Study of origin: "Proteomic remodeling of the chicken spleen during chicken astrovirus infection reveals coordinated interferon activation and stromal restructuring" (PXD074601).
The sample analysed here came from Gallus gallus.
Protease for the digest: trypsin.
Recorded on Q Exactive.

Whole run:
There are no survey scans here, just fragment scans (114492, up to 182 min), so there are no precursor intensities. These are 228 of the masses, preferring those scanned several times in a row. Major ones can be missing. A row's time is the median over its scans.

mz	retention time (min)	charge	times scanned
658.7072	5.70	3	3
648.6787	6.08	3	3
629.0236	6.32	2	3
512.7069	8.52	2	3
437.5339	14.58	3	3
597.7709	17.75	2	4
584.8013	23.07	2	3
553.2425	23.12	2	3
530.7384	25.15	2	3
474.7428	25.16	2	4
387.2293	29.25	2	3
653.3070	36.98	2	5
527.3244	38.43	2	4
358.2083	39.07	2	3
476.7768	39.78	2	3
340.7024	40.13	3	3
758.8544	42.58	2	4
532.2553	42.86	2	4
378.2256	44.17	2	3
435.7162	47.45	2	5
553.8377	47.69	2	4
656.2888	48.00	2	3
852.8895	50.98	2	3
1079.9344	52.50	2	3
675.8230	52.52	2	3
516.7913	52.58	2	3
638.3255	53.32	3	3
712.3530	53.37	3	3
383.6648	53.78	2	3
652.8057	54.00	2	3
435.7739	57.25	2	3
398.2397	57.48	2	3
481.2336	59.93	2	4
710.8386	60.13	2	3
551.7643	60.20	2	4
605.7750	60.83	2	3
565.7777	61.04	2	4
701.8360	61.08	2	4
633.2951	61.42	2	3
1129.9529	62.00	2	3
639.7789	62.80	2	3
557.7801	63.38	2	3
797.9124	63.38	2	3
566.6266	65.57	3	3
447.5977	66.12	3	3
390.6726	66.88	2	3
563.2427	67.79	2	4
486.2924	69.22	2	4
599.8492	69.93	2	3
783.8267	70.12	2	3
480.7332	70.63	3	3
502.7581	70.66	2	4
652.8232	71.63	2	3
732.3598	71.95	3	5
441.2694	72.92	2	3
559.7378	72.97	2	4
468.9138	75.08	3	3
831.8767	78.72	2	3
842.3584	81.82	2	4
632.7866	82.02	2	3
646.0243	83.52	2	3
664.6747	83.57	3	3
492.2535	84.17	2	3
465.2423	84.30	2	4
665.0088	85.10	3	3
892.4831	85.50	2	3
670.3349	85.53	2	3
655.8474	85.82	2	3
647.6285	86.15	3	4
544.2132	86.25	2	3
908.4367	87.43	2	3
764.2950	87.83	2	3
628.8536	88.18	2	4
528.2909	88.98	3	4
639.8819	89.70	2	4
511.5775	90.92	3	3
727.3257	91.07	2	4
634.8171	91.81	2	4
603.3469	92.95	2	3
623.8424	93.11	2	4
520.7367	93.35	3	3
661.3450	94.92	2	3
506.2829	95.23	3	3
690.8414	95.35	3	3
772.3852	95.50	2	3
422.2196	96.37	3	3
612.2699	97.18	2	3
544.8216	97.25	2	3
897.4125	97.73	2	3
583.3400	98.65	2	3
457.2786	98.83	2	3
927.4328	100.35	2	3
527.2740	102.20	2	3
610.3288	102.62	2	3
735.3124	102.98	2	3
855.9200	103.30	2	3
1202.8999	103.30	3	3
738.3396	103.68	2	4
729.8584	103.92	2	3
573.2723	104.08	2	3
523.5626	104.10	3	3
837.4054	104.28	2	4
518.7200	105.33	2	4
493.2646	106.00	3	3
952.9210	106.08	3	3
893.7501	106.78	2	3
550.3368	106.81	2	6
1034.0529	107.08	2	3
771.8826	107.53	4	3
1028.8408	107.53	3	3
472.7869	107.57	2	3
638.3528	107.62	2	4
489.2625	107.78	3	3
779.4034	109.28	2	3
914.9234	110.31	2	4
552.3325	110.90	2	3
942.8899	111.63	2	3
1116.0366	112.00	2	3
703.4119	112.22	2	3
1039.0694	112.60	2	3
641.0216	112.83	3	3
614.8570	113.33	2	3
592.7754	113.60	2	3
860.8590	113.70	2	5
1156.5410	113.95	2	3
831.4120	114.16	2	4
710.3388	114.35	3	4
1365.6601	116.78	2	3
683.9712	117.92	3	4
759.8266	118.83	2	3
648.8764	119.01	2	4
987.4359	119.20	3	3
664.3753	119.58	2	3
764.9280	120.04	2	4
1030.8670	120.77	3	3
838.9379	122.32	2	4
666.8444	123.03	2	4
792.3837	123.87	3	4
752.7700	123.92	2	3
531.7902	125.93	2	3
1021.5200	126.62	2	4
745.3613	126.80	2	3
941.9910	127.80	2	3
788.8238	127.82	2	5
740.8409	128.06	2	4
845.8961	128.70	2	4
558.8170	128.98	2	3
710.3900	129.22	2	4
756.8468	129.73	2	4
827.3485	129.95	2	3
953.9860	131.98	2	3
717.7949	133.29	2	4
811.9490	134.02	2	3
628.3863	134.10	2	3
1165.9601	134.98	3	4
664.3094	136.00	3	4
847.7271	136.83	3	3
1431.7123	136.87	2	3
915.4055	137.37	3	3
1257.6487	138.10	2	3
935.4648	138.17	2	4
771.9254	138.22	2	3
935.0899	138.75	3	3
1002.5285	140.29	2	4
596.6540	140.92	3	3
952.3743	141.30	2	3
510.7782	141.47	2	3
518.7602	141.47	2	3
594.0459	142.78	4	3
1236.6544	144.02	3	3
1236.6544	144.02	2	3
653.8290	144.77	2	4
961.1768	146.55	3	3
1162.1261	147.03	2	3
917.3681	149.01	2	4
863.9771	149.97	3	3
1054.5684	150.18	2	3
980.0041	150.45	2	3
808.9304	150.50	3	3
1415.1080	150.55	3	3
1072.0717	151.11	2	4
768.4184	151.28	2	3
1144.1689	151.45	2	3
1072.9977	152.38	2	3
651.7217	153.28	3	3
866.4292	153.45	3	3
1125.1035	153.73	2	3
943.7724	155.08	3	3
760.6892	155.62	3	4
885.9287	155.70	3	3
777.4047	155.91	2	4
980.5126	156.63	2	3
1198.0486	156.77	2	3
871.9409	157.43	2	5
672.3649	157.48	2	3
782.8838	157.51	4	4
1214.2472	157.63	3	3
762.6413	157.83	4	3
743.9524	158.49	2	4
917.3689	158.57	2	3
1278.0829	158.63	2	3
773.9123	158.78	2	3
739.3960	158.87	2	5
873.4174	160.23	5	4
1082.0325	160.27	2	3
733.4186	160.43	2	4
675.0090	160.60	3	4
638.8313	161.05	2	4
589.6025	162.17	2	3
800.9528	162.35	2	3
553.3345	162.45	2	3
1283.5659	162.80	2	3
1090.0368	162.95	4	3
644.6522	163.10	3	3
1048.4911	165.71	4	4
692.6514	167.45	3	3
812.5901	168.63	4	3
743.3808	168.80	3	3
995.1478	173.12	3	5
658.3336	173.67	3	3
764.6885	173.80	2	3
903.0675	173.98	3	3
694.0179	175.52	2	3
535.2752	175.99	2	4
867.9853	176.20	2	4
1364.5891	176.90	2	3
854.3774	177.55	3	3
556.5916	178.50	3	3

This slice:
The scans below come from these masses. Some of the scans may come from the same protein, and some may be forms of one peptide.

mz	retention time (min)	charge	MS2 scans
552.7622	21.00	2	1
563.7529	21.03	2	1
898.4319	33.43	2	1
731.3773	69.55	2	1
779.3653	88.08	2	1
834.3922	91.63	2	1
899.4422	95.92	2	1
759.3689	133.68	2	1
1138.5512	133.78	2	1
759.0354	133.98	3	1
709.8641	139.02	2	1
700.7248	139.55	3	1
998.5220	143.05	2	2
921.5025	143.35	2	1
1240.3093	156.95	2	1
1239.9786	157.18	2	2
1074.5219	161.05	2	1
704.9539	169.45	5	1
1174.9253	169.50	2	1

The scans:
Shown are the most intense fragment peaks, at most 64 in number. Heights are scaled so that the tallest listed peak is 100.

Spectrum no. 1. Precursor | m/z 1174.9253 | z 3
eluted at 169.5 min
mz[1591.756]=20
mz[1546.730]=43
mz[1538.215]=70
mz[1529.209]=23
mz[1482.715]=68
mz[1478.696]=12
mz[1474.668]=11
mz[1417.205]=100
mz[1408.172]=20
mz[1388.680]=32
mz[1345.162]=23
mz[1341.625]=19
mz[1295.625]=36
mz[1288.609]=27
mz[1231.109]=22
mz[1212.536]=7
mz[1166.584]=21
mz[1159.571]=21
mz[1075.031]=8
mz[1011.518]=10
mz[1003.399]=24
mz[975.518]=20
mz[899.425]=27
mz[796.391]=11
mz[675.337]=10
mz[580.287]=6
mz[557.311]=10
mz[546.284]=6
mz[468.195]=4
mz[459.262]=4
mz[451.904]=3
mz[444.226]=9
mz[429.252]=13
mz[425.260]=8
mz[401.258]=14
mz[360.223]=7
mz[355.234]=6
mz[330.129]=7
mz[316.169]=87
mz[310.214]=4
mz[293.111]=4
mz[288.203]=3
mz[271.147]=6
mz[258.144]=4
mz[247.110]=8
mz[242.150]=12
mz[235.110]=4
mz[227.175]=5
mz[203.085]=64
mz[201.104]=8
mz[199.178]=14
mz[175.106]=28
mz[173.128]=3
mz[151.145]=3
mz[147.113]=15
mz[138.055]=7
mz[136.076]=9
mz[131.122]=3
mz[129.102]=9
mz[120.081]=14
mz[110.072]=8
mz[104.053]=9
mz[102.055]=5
Plausible peptides: {"MALIQMGSVEEAIQSLIDLHNHDLGENHHLR at M+2": "99%"}
Source protein: Polypyrimidine tract-binding protein 1 (PTBP1, A0A8V1ABY0)
Ions assigned: imm(E) at 102.055, imm(M) at 104.053, imm(H) at 110.072, int LI-CO at 199.178, b2 at 203.085, int LI at 227.175, int IQ at 242.150, y2 at 288.203, b3 at 316.169, int EEA at 330.129, int LIQ at 355.234, a4 at 401.258, y3 at 425.260, b4 at 429.252, b5 at 557.311, y13 2+ at 796.391, y8 at 975.518, y20 2+ at 1166.584, y21 2+ at 1231.109, y22 2+ at 1295.625, y11 at 1341.625, y23 2+ at 1345.162, y24 2+ at 1388.680, y25-H2O 2+ at 1408.172, y25 2+ at 1417.205, y12 at 1478.696, y26 2+ at 1482.715, y27-NH3 2+ at 1538.215, y27 2+ at 1546.730, y13 at 1591.756

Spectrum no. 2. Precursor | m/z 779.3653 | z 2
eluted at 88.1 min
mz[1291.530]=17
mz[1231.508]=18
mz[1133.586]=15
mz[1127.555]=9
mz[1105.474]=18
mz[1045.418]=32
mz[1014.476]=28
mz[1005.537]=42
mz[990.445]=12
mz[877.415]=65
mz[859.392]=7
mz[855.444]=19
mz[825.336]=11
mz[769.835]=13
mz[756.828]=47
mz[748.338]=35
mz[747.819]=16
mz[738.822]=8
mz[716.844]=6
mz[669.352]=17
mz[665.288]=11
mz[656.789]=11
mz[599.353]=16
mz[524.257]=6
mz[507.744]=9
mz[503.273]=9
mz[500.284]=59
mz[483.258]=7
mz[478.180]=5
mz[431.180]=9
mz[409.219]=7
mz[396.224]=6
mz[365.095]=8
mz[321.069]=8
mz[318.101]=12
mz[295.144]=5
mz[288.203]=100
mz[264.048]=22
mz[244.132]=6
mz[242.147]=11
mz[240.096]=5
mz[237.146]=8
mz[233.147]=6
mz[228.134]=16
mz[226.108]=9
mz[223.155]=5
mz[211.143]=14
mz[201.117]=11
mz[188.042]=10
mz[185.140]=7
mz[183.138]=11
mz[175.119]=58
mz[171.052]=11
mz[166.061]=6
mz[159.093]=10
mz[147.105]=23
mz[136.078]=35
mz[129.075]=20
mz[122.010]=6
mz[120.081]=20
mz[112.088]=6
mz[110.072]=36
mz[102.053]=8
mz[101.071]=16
Plausible peptides: {"GGLVSVGYGEDDFSR": "55%"}
Source protein: SAP30 binding protein (SAP30BP, A0A8V1AFG1), if the peptide is right
Ions assigned: imm(R-NH3) at 112.088, imm(F) at 120.081, imm(Y) at 136.078, y1 at 175.119, b3 at 228.134, b5-H2O at 396.224, y3 at 409.219, y12-H2O 2+ at 656.789, y7 at 825.336, y9 at 1045.418, y11 at 1231.508
Likely interfering peptide: NC[+45.9877]GEDNQC[+45.9877]VPDLR, 2+, precursor 777.79. Ions: b2 at 264.048, y2 at 288.203, b3 at 321.069, y4 at 500.284, y5 at 599.353, y8 at 990.445, y9 at 1105.474

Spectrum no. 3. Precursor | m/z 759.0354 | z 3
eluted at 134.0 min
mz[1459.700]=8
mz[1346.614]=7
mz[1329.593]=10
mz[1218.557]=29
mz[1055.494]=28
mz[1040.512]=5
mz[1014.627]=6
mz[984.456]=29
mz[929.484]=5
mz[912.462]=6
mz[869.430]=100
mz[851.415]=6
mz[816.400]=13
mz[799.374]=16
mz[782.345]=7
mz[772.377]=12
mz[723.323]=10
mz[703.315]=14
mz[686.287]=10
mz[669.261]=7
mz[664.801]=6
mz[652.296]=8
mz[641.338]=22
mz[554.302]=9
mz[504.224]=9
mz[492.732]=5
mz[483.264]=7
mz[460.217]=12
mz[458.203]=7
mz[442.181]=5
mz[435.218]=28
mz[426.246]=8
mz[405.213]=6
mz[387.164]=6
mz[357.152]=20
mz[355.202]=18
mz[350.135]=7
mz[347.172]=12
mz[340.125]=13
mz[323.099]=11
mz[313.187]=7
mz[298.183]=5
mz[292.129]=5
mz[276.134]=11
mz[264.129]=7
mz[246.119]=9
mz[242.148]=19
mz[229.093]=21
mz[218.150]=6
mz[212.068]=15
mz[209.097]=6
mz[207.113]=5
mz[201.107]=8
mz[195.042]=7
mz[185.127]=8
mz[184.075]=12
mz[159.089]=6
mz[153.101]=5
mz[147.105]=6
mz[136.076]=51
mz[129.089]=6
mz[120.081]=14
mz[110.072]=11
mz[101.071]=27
Plausible peptides: {"NNQFQALLQYADPMSAQHAK": "99%"}
Source protein: Polypyrimidine tract-binding protein 1 (PTBP1, A0A8V1ABY0)
Ions assigned: imm(Q) at 101.071, imm(H) at 110.072, imm(F) at 120.081, imm(Y) at 136.076, int AL at 185.127, b2-NH3 at 212.068, y2 at 218.150, b2 at 229.093, int LQ at 242.148, int QF at 276.134, int QY at 292.129, int QAL at 313.187, b3-NH3 at 340.125, int FQA at 347.172, int YAD at 350.135, b3 at 357.152, int LQY at 405.213, y8 2+ at 435.218, y4 at 483.264, y9 2+ at 492.732, b4 at 504.224, y5 at 554.302, y6 at 641.338, y12-H2O 2+ at 664.801, b6-NH3 at 686.287, b6 at 703.315, y7 at 772.377, b7-NH3 at 799.374, b7 at 816.400, y8-H2O at 851.415, y8 at 869.430, b8-NH3 at 912.462, b8 at 929.484, y9 at 984.456, b9-NH3 at 1040.512, y10 at 1055.494, y11 at 1218.557, y12-NH3 at 1329.593, y12 at 1346.614, y13 at 1459.700

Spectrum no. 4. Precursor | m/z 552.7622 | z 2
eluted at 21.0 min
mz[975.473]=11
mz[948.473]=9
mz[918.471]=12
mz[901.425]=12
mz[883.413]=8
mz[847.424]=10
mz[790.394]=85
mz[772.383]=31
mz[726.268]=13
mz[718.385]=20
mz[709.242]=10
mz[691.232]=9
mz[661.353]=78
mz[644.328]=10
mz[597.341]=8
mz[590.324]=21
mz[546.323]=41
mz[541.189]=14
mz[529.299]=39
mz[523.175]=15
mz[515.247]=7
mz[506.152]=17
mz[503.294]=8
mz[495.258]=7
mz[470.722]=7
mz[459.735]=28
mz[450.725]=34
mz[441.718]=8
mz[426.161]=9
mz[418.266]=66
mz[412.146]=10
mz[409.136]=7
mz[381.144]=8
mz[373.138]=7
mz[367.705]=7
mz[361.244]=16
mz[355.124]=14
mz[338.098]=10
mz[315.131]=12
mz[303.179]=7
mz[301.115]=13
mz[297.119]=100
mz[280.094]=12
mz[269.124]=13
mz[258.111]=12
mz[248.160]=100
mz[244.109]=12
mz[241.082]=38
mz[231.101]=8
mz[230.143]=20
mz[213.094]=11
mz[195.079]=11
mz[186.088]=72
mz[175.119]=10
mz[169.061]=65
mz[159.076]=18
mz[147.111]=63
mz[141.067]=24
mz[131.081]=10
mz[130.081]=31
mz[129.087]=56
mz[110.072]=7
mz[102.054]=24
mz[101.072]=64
Plausible peptides: {"EGQEDQGLTK": "99%"}
Source protein: Polypyrimidine tract-binding protein 1 (PTBP1, A0A8V1ABY0)
Ions assigned: imm(Q) at 101.072, a1 at 102.054, y1 at 147.111, a2 at 159.076, b2-H2O at 169.061, int GQ at 186.088, y2 at 248.160, b3-H2O at 297.119, int DQG at 301.115, b3 at 315.131, int QED-H2O at 355.124, y3 at 361.244, int QED at 373.138, y4 at 418.266, b4-H2O at 426.161, y8-H2O 2+ at 450.725, y8 2+ at 459.735, y5-NH3 at 529.299, b5-H2O at 541.189, y5 at 546.323, y6-NH3 at 644.328, y6 at 661.353, b7-H2O at 726.268, y7-H2O at 772.383, y7 at 790.394, y8-NH3 at 901.425, y9 at 975.473

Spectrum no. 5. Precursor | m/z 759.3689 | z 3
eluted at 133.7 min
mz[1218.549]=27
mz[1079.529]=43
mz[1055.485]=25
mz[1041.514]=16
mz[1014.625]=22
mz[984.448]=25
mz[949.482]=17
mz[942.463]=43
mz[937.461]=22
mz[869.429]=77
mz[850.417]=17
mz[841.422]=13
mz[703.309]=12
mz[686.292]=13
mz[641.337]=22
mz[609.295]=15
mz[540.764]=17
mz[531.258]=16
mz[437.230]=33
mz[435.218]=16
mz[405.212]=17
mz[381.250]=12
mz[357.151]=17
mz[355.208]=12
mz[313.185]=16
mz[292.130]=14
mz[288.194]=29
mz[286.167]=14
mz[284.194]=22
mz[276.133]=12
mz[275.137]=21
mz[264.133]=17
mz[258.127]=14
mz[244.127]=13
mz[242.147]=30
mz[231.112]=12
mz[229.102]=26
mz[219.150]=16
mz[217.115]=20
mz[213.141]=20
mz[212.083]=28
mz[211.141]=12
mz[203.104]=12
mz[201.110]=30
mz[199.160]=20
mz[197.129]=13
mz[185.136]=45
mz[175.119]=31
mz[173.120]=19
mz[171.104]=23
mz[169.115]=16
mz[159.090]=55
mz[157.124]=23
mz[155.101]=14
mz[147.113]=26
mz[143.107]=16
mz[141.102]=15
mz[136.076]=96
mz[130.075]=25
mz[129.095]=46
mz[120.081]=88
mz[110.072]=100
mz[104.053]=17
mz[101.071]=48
Plausible peptides: {"NNQFQALLQYADPMSAQHAK at M+1": "90%"}
Source protein: Polypyrimidine tract-binding protein 1 (PTBP1, A0A8V1ABY0)
Ions assigned: imm(Q) at 101.071, imm(M) at 104.053, imm(H) at 110.072, imm(F) at 120.081, imm(Y) at 136.076, y1 at 147.113, int QAL at 313.185, y3 at 355.208, b3 at 357.151, int LQY at 405.212, y8 2+ at 435.218, y6 at 641.337, b6-NH3 at 686.292, b6 at 703.309, y8 at 869.429, y9 at 984.448, y10 at 1055.485, y11 at 1218.549

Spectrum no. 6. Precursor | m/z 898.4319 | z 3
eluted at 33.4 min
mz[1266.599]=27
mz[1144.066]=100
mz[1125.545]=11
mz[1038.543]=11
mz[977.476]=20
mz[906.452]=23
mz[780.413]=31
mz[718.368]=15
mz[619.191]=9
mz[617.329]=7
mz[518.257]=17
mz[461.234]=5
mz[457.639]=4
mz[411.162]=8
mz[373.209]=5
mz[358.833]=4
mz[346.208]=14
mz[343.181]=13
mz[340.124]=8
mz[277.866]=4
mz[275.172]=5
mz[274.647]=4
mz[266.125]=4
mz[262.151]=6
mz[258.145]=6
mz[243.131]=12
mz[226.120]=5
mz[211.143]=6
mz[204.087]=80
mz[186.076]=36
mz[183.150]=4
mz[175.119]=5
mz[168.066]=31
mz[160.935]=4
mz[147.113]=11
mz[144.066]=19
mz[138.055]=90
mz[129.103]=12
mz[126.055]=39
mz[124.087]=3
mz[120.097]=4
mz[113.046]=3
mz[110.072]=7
Plausible peptides: no reliable match

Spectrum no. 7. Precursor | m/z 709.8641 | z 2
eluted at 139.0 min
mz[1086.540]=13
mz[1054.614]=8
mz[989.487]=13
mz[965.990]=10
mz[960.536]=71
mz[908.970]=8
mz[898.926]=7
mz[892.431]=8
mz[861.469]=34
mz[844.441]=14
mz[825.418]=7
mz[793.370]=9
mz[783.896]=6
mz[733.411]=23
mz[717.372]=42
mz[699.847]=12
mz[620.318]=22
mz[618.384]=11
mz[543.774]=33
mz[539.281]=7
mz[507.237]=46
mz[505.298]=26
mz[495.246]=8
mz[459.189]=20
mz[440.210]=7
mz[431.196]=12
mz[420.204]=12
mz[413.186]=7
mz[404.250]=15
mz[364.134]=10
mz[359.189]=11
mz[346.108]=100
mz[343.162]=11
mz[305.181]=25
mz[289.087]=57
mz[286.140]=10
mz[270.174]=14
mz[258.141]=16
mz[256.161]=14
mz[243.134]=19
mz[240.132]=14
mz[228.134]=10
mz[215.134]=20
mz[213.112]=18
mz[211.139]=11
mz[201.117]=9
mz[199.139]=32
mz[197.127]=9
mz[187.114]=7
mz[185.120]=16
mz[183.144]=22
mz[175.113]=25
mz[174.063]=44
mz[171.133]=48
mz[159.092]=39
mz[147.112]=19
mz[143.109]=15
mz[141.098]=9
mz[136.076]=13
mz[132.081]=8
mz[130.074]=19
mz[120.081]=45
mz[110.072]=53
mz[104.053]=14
Plausible peptides: {"[+42.0106]-MDGIVQDITVGTK": "99%"}
Source protein: Polypyrimidine tract-binding protein 1 (PTBP1, A0A8V1ABY0)
Ions assigned: imm(M) at 104.053, y1 at 147.112, int DGI at 286.140, b2 at 289.087, y3 at 305.181, int VQD at 343.162, b3 at 346.108, y4 at 404.250, a4 at 431.196, b4 at 459.189, y5 at 505.298, y6 at 618.384, y7 at 733.411, y8-NH3 at 844.441, y8 at 861.469, y9 at 960.536

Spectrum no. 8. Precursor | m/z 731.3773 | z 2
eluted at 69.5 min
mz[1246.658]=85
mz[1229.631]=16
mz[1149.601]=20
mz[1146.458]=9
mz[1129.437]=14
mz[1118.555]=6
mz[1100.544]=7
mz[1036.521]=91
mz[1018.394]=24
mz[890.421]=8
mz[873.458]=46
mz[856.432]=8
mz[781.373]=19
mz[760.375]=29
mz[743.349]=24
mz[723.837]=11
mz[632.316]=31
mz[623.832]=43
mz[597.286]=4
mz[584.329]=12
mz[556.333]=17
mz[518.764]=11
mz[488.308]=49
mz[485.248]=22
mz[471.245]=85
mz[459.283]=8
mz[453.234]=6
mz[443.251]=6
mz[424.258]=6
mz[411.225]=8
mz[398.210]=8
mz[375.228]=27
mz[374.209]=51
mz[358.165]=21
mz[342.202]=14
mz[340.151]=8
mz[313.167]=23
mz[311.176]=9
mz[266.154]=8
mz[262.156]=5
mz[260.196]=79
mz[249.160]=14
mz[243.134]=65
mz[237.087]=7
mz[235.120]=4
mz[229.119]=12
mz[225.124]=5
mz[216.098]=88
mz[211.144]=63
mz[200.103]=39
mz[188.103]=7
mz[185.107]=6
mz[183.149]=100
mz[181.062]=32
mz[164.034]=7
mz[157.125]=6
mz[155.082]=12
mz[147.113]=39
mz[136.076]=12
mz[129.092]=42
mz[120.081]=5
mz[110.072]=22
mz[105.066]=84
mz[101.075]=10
Plausible peptides: {"SQPIYIQFSNHK": "99%"}
Source protein: Polypyrimidine tract-binding protein 1 (PTBP1, A0A8V1ABY0)
Ions assigned: imm(H) at 110.072, imm(F) at 120.081, imm(Y) at 136.076, y1 at 147.113, a2 at 188.103, b2 at 216.098, int PIY at 374.209, y4 at 485.248, y8 2+ at 518.764, y10 2+ at 623.832, y5 at 632.316, y6-NH3 at 743.349, y6 at 760.375, y7-NH3 at 856.432, y7 at 873.458, y8 at 1036.521, y9 at 1149.601, y10-NH3 at 1229.631, y10 at 1246.658

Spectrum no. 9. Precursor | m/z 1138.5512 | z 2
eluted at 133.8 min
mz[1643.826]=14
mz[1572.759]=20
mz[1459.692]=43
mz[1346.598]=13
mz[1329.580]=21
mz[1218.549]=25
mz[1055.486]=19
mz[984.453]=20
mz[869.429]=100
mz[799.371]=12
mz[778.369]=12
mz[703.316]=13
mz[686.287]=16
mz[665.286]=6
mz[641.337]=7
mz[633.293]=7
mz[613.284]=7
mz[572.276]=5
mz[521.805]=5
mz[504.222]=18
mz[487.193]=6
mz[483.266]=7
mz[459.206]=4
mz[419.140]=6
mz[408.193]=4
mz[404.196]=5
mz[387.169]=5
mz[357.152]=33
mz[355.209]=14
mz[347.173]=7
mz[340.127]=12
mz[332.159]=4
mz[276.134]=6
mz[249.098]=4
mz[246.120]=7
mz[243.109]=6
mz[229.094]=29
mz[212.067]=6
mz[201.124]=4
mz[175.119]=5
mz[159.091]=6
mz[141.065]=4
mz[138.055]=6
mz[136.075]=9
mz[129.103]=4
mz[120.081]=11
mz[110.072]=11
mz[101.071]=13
Plausible peptides: {"NNQFQALLQYADPMSAQHAK at M+1": "99%"}
Source protein: Polypyrimidine tract-binding protein 1 (PTBP1, A0A8V1ABY0)
Ions assigned: imm(Q) at 101.071, imm(H) at 110.072, imm(F) at 120.081, y1-H2O at 129.103, imm(Y) at 136.075, y2-NH3 at 201.124, b2-NH3 at 212.067, b2 at 229.094, int NQ at 243.109, int QF at 276.134, b3-NH3 at 340.127, int FQA at 347.173, y3 at 355.209, b3 at 357.152, int PMSA at 387.169, y4 at 483.266, b4-NH3 at 487.193, b4 at 504.222, y6 at 641.337, y12-NH3 2+ at 665.286, b6-NH3 at 686.287, b6 at 703.316, y14-NH3 2+ at 778.369, b7-NH3 at 799.371, y8 at 869.429, y9 at 984.453, y10 at 1055.486, y11 at 1218.549, y12-NH3 at 1329.580, y12 at 1346.598, y13 at 1459.692, y14 at 1572.759, y15 at 1643.826

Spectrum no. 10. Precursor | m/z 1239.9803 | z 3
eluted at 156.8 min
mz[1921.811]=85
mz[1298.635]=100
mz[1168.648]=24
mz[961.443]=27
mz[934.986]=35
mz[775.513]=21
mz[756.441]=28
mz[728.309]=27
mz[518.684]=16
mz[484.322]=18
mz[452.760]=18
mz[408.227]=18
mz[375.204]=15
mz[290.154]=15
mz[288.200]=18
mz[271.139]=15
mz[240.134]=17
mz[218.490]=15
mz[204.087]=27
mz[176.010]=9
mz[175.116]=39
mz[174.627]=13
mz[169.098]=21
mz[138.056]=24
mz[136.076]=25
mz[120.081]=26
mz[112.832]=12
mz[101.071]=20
Plausible peptides: {"RSAGQLNSSGPSASQLQQLQMQLQLERQHAQAAR": "35%", "AQAALQAVNSVQSGNLALPAPAAAVDAGMAMAGQSPVLR at M+1": "20%"}
Ions assigned for the leading candidate: imm(Q) at 101.071, y1 at 175.116

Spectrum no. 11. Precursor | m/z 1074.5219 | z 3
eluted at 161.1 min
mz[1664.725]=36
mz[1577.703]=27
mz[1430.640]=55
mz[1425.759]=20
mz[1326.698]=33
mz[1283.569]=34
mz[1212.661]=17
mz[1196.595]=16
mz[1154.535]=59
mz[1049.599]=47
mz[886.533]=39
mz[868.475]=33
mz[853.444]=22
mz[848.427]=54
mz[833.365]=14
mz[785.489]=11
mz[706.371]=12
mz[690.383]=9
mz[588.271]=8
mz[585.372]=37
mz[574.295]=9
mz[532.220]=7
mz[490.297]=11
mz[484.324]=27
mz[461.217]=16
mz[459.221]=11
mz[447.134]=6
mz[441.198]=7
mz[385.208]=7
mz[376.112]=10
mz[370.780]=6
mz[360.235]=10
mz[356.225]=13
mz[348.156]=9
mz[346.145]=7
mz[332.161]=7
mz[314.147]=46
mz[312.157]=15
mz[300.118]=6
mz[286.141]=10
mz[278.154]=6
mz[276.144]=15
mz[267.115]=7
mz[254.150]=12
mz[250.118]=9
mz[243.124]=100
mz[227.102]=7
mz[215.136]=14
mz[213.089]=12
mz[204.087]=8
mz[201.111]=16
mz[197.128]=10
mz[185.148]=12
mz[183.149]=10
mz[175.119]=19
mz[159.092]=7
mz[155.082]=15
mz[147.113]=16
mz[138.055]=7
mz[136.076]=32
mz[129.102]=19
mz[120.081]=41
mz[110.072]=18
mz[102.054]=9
Plausible peptides: {"NQAFIEMNTEEAANTMVNYYTTVTPVLR at M+1": "75%", "NQAFIEMN[+0.9840]TEEAANTMVNYYTTVTPVLR": "10%", "NQAFIEMNTEEAAN[+0.9840]TMVNYYTTVTPVLR": "5%"}
Source protein: Polypyrimidine tract-binding protein 1 (PTBP1, A0A8V1ABY0)
Ions assigned for the leading candidate: imm(E) at 102.054, imm(F) at 120.081, imm(Y) at 136.076, y1 at 175.119, b3 at 314.147, int TMV at 332.161, b4 at 461.217, y4 at 484.324, b5 at 574.295, y5 at 585.372, y7 at 785.489, y8 at 886.533, y9 at 1049.599, y10 at 1212.661, y11 at 1326.698, y12 at 1425.759, b15 at 1664.725

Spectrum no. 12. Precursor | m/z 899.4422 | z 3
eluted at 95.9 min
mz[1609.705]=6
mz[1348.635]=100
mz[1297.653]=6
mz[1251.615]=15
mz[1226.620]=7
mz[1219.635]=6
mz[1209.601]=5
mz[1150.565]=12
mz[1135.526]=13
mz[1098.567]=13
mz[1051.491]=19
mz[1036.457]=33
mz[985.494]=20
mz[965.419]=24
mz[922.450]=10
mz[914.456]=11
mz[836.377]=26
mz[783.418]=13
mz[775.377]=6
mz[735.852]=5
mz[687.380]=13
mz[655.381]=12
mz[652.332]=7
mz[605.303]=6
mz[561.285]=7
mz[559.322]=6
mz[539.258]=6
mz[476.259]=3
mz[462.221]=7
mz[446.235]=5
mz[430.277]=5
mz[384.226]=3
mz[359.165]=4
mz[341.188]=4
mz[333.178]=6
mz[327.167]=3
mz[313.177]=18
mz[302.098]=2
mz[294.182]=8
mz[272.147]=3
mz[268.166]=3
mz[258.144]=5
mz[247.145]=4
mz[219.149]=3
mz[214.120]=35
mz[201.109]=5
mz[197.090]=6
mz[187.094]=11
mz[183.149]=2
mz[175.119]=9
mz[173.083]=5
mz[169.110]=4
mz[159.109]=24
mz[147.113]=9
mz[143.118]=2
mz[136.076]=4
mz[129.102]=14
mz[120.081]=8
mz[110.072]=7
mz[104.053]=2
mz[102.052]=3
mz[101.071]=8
Plausible peptides: {"KENALVQMADGNQAQLAMSHLNGQK": "90%"}
Source protein: Polypyrimidine tract-binding protein 1 (PTBP1, A0A8V1ABY0)
Ions assigned: imm(Q) at 101.071, imm(M) at 104.053, imm(H) at 110.072, y1-H2O at 129.102, y1 at 147.113, b2 at 258.144, int AQLA at 384.226, y4 at 446.235, y5 at 559.322, y11-NH3 2+ at 605.303, b6 at 655.381, b14 2+ at 735.852, y7 at 783.418, y8 at 914.456, y9 at 985.494, y10 at 1098.567, y11-NH3 at 1209.601, y11 at 1226.620, y12 at 1297.653
Likely interfering peptide: SVGDGETVEFDVVEGEK, 2+, precursor 898.42. Ions: y3 at 333.178, y4 at 462.221, y5 at 561.285, y8 at 922.450, y9 at 1051.491, y10 at 1150.565, y11 at 1251.615

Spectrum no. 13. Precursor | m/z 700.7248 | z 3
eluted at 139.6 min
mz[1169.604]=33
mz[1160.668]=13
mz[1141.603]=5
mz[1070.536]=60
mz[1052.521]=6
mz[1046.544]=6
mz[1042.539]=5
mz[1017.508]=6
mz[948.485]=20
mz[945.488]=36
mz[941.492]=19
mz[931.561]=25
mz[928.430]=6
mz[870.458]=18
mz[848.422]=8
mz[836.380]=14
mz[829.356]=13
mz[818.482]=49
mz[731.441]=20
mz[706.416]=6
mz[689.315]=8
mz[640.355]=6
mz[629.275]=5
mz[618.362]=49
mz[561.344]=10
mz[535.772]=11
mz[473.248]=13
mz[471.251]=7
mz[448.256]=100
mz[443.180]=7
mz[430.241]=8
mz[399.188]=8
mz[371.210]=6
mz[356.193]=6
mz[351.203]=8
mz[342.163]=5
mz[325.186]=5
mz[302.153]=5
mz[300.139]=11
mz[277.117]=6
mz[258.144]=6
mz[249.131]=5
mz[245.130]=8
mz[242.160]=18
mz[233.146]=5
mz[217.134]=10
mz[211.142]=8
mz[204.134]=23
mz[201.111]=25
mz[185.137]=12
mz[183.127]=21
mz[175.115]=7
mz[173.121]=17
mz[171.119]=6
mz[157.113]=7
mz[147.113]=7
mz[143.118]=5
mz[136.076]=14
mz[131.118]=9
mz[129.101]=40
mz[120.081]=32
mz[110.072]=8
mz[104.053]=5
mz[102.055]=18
Plausible peptides: {"KLPSDVTEAEVISLGLPFGK": "99%"}
Source protein: Polypyrimidine tract-binding protein 1 (PTBP1, A0A8V1ABY0)
Ions assigned: imm(E) at 102.055, imm(F) at 120.081, y1-H2O at 129.101, y1 at 147.113, y2 at 204.134, int PF-CO at 217.134, int PF at 245.130, int SLG at 258.144, y3 at 351.203, b7 2+ at 371.210, int PSDV at 399.188, y4 at 448.256, b9 2+ at 471.251, b10 2+ at 535.772, y5 at 561.344, y6 at 618.362, int PSDVTE at 629.275, y7 at 731.441, y8 at 818.482, b8 at 870.458, y9 at 931.561, b9 at 941.492, a10 at 1042.539, b10-H2O at 1052.521, b10 at 1070.536, a11 at 1141.603, b11 at 1169.604

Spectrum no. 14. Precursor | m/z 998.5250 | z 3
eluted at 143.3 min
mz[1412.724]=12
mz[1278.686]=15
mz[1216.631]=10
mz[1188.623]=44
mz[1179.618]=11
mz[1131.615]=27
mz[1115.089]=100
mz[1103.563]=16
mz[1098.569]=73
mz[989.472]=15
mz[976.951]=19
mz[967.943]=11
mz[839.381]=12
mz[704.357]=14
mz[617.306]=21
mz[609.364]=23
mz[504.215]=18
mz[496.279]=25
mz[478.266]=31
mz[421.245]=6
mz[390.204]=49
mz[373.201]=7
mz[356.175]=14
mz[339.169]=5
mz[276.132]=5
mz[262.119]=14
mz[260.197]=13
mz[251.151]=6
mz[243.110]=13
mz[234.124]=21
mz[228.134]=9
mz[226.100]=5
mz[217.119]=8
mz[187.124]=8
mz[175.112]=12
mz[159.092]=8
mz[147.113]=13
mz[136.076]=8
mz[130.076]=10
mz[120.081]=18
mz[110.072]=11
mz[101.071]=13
Plausible peptides: {"NFQNIFPPSATLHLSNIPPSIAEEDLK at M+1": "90%"}
Source protein: Polypyrimidine tract-binding protein 1 (PTBP1, A0A8V1ABY0)
Ions assigned: imm(Q) at 101.071, imm(H) at 110.072, imm(F) at 120.081, y1 at 147.113, int NI at 228.134, a2 at 234.124, int QN at 243.110, int LH at 251.151, y2 at 260.197, b2 at 262.119, int FQ at 276.132, b4 at 504.215, b5 at 617.306, y10 at 1098.569, y21 2+ at 1115.089, y22-H2O 2+ at 1179.618, y22 2+ at 1188.623, y13 at 1412.724

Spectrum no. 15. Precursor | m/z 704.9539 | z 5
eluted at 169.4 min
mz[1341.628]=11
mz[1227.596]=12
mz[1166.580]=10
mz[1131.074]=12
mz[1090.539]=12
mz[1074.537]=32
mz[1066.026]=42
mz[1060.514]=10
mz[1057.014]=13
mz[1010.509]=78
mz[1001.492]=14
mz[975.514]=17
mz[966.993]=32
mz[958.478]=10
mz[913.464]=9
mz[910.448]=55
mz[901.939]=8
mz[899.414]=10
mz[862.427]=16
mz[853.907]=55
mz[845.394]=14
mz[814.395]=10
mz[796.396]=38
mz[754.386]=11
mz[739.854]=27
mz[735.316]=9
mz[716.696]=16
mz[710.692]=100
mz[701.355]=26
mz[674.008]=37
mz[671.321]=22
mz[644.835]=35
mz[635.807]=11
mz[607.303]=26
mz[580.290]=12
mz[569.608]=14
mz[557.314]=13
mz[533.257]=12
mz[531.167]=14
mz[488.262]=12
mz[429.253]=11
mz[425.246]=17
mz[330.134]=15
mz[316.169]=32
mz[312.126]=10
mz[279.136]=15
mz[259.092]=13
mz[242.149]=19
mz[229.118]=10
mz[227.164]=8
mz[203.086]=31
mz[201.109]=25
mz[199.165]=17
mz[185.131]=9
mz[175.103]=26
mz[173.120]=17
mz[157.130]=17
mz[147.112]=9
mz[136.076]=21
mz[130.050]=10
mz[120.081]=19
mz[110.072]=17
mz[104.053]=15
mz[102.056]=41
Plausible peptides: {"MALIQMGSVEEAIQSLIDLHNHDLGENHHLR": "99%"}
Source protein: Polypyrimidine tract-binding protein 1 (PTBP1, A0A8V1ABY0)
Ions assigned: imm(E) at 102.056, imm(M) at 104.053, imm(H) at 110.072, b2 at 203.086, int VE at 229.118, int IQ at 242.149, int EE at 259.092, b3 at 316.169, b4 at 429.253, y8 2+ at 488.262, b5 at 557.314, y14 3+ at 569.608, y15 3+ at 607.303, y11 2+ at 671.321, y17 3+ at 674.008, parent-H2O 5+ at 701.355, y18 3+ at 716.696, y12 2+ at 739.854, y19 3+ at 754.386, y13 2+ at 796.396, b8-H2O at 814.395, y7-NH3 at 845.394, y14 2+ at 853.907, y7 at 862.427, y15-NH3 2+ at 901.939, y15 2+ at 910.448, b9-H2O at 913.464, y8-NH3 at 958.478, y16 2+ at 966.993, y8 at 975.514, y17 2+ at 1010.509, b10 at 1060.514, y18-NH3 2+ at 1066.026, y18 2+ at 1074.537, y9 at 1090.539, y19 2+ at 1131.074, y10 at 1227.596, y11 at 1341.628

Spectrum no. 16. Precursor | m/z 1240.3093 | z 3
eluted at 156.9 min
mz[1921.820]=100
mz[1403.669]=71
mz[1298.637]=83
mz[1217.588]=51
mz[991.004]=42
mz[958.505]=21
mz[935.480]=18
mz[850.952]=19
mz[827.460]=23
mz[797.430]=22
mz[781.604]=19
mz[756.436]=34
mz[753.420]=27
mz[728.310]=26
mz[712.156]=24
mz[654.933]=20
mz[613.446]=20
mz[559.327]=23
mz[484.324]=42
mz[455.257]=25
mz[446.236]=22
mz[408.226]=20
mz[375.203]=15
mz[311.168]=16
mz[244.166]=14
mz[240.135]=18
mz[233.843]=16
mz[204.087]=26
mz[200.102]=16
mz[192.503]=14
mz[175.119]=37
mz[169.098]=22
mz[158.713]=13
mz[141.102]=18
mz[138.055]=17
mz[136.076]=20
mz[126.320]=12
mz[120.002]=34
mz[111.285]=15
Plausible peptides: {"AQAALQAVN[+0.9840]SVQSGNLALPAPAAAVDAGMAMAGQSPVLR at M+1": "30%", "AQAALQAVNSVQSGN[+0.9840]LALPAPAAAVDAGMAMAGQSPVLR at M+1": "30%", "AQAALQAVNSVQSGNLALPAPAAAVDAGMAMAGQSPVLR at M+2": "20%", "AQAALQAVNSVQ[+0.9840]SGNLALPAPAAAVDAGMAMAGQSPVLR at M+1": "10%"}
Source protein: Polypyrimidine tract-binding protein 1 (PTBP1, A0A8V1ABY0)
Ions assigned for the leading candidate: y1 at 175.119, b2 at 200.102, int APA at 240.135, int APAA at 311.168, b5 at 455.257, y4 at 484.324, b8 at 753.420, y7 at 756.436, y8 at 827.460, y9 at 958.505, y21 2+ at 991.004, y14 at 1403.669

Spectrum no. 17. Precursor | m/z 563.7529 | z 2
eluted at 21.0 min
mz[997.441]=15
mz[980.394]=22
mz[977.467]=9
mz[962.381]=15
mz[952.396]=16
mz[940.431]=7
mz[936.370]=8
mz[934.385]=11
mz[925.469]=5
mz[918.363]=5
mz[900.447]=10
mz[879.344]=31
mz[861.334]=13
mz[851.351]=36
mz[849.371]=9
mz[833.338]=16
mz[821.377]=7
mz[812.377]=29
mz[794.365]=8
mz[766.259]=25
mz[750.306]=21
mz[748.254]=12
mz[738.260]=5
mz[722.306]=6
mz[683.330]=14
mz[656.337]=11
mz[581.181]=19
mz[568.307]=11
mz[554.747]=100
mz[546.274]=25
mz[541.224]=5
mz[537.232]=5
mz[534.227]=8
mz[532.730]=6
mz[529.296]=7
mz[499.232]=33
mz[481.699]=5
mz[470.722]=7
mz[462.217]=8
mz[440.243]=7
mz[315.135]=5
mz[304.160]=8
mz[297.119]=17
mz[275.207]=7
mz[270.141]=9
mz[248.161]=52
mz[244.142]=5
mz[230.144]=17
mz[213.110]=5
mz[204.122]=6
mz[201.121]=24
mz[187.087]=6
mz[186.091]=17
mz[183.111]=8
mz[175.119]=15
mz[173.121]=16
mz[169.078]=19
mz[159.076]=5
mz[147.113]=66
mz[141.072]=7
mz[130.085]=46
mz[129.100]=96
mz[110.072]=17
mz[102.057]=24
Plausible peptides: no reliable match

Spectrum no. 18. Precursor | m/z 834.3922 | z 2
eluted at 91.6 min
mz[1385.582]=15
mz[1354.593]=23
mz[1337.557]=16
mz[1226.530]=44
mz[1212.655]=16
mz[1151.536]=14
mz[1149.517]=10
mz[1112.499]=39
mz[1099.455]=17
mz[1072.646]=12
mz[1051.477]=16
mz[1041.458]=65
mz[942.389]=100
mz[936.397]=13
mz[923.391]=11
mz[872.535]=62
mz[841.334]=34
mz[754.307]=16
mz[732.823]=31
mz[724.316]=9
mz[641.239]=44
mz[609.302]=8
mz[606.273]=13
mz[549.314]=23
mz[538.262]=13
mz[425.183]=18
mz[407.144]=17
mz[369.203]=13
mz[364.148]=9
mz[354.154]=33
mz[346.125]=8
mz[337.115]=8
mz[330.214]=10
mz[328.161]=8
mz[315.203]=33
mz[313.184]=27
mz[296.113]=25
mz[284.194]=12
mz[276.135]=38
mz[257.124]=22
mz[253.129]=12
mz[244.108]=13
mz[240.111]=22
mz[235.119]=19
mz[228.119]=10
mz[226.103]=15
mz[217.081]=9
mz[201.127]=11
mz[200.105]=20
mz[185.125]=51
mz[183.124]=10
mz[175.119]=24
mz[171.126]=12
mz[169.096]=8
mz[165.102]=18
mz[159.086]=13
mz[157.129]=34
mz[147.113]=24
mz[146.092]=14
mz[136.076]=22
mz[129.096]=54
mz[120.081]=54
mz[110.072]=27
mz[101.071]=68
Plausible peptides: {"LAQQNAVTSLSEEC[+45.9877]K at M+1": "99%"}
Source protein: Protein-tyrosine kinase 2-beta (PTK2B, A0A8V0XZ82)
Ions assigned: imm(Q) at 101.071, y1 at 147.113, b2 at 185.125, y2 at 296.113, b3 at 313.184, int AQQ at 328.161, int SEE at 346.125, y3-H2O at 407.144, b5-NH3 at 538.262, b6-NH3 at 609.302, y5 at 641.239, y13-H2O 2+ at 732.823, y6 at 754.307, y7 at 841.334, y8 at 942.389, y9 at 1041.458, y10 at 1112.499, y11 at 1226.530, y12-NH3 at 1337.557, y12 at 1354.593

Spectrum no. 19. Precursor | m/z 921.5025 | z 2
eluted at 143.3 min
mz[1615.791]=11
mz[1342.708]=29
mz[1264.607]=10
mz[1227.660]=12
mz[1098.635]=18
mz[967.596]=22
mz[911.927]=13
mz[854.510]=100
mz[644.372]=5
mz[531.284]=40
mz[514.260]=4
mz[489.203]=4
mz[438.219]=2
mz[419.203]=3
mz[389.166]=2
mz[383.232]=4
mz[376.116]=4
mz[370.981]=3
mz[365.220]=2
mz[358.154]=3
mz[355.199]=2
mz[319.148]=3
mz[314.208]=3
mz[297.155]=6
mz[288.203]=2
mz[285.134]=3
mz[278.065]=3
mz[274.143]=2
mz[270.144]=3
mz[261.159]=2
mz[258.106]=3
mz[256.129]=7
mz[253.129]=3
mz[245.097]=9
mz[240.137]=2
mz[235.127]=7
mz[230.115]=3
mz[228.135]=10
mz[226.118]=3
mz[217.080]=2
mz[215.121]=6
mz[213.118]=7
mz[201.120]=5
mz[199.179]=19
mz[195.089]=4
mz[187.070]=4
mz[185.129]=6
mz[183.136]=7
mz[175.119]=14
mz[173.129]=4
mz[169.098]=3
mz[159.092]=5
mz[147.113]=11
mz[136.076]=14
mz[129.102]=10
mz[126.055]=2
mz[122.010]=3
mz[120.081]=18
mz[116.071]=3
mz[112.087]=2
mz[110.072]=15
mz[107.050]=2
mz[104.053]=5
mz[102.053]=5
Plausible peptides: {"LISSVDEMLPLLPATSR": "99%"}
Source protein: Protein-tyrosine kinase 2-beta (PTK2B, A0A8V0XZ82)
Ions assigned: imm(M) at 104.053, imm(R-NH3) at 112.087, int PA at 169.098, y1 at 175.119, a2 at 199.179, int PAT at 270.144, b3 at 314.208, int DEM at 376.116, b4-H2O at 383.232, int SSVD at 389.166, int DEML at 489.203, y5-NH3 at 514.260, y5 at 531.284, y6 at 644.372, y8 at 854.510, y9 at 967.596, y10 at 1098.635, y12 at 1342.708

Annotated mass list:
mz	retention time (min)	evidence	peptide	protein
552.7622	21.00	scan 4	EGQEDQGLTK	PTBP1
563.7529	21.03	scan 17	unlabelled	-
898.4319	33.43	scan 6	unlabelled	-
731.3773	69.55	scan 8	SQPIYIQFSNHK	PTBP1
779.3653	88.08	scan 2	GGLVSVGYGEDDFSR (uncertain)	SAP30BP, if the peptide is right
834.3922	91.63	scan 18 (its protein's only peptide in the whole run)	LAQQNAVTSLSEEC[+45.9877]K at M+1	PTK2B (rests on one peptide)
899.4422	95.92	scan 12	KENALVQMADGNQAQLAMSHLNGQK	PTBP1
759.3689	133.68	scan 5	NNQFQALLQYADPMSAQHAK at M+1	PTBP1
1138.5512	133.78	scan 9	NNQFQALLQYADPMSAQHAK at M+1	PTBP1
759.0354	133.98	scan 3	NNQFQALLQYADPMSAQHAK	PTBP1
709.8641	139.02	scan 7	[+42.0106]-MDGIVQDITVGTK	PTBP1
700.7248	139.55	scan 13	KLPSDVTEAEVISLGLPFGK	PTBP1
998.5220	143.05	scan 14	NFQNIFPPSATLHLSNIPPSIAEEDLK at M+1	PTBP1
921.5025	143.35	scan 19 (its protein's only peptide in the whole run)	LISSVDEMLPLLPATSR	PTK2B (rests on one peptide)
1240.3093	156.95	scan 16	AQAALQAVN[+0.9840]SVQSGNLALPAPAAAVDAGMAMAGQSPVLR at M+1 (uncertain)	PTBP1
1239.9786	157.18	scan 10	RSAGQLNSSGPSASQLQQLQMQLQLERQHAQAAR (only a guess)	-
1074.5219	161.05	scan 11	NQAFIEMNTEEAANTMVNYYTTVTPVLR at M+1 (uncertain)	PTBP1
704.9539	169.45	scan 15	MALIQMGSVEEAIQSLIDLHNHDLGENHHLR	PTBP1
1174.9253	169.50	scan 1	MALIQMGSVEEAIQSLIDLHNHDLGENHHLR at M+2	PTBP1

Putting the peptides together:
- Scans 1, 3, 4, 5, 7, 8, 9, 11, 12, 13, 14, 15 and 16: 10 peptides of Polypyrimidine tract-binding protein 1 (PTBP1, A0A8V1ABY0). These scans cover residues 1-13, 65-84, 95-134, 147-185, 219-238, 403-427, 448-457, 474-500 and 522-552 of its 560 residues.
- Scans 18 and 19: 2 peptides of Protein-tyrosine kinase 2-beta (PTK2B, A0A8V0XZ82). These scans cover residues 1007-1023 and 1046-1060 of its 1096 residues.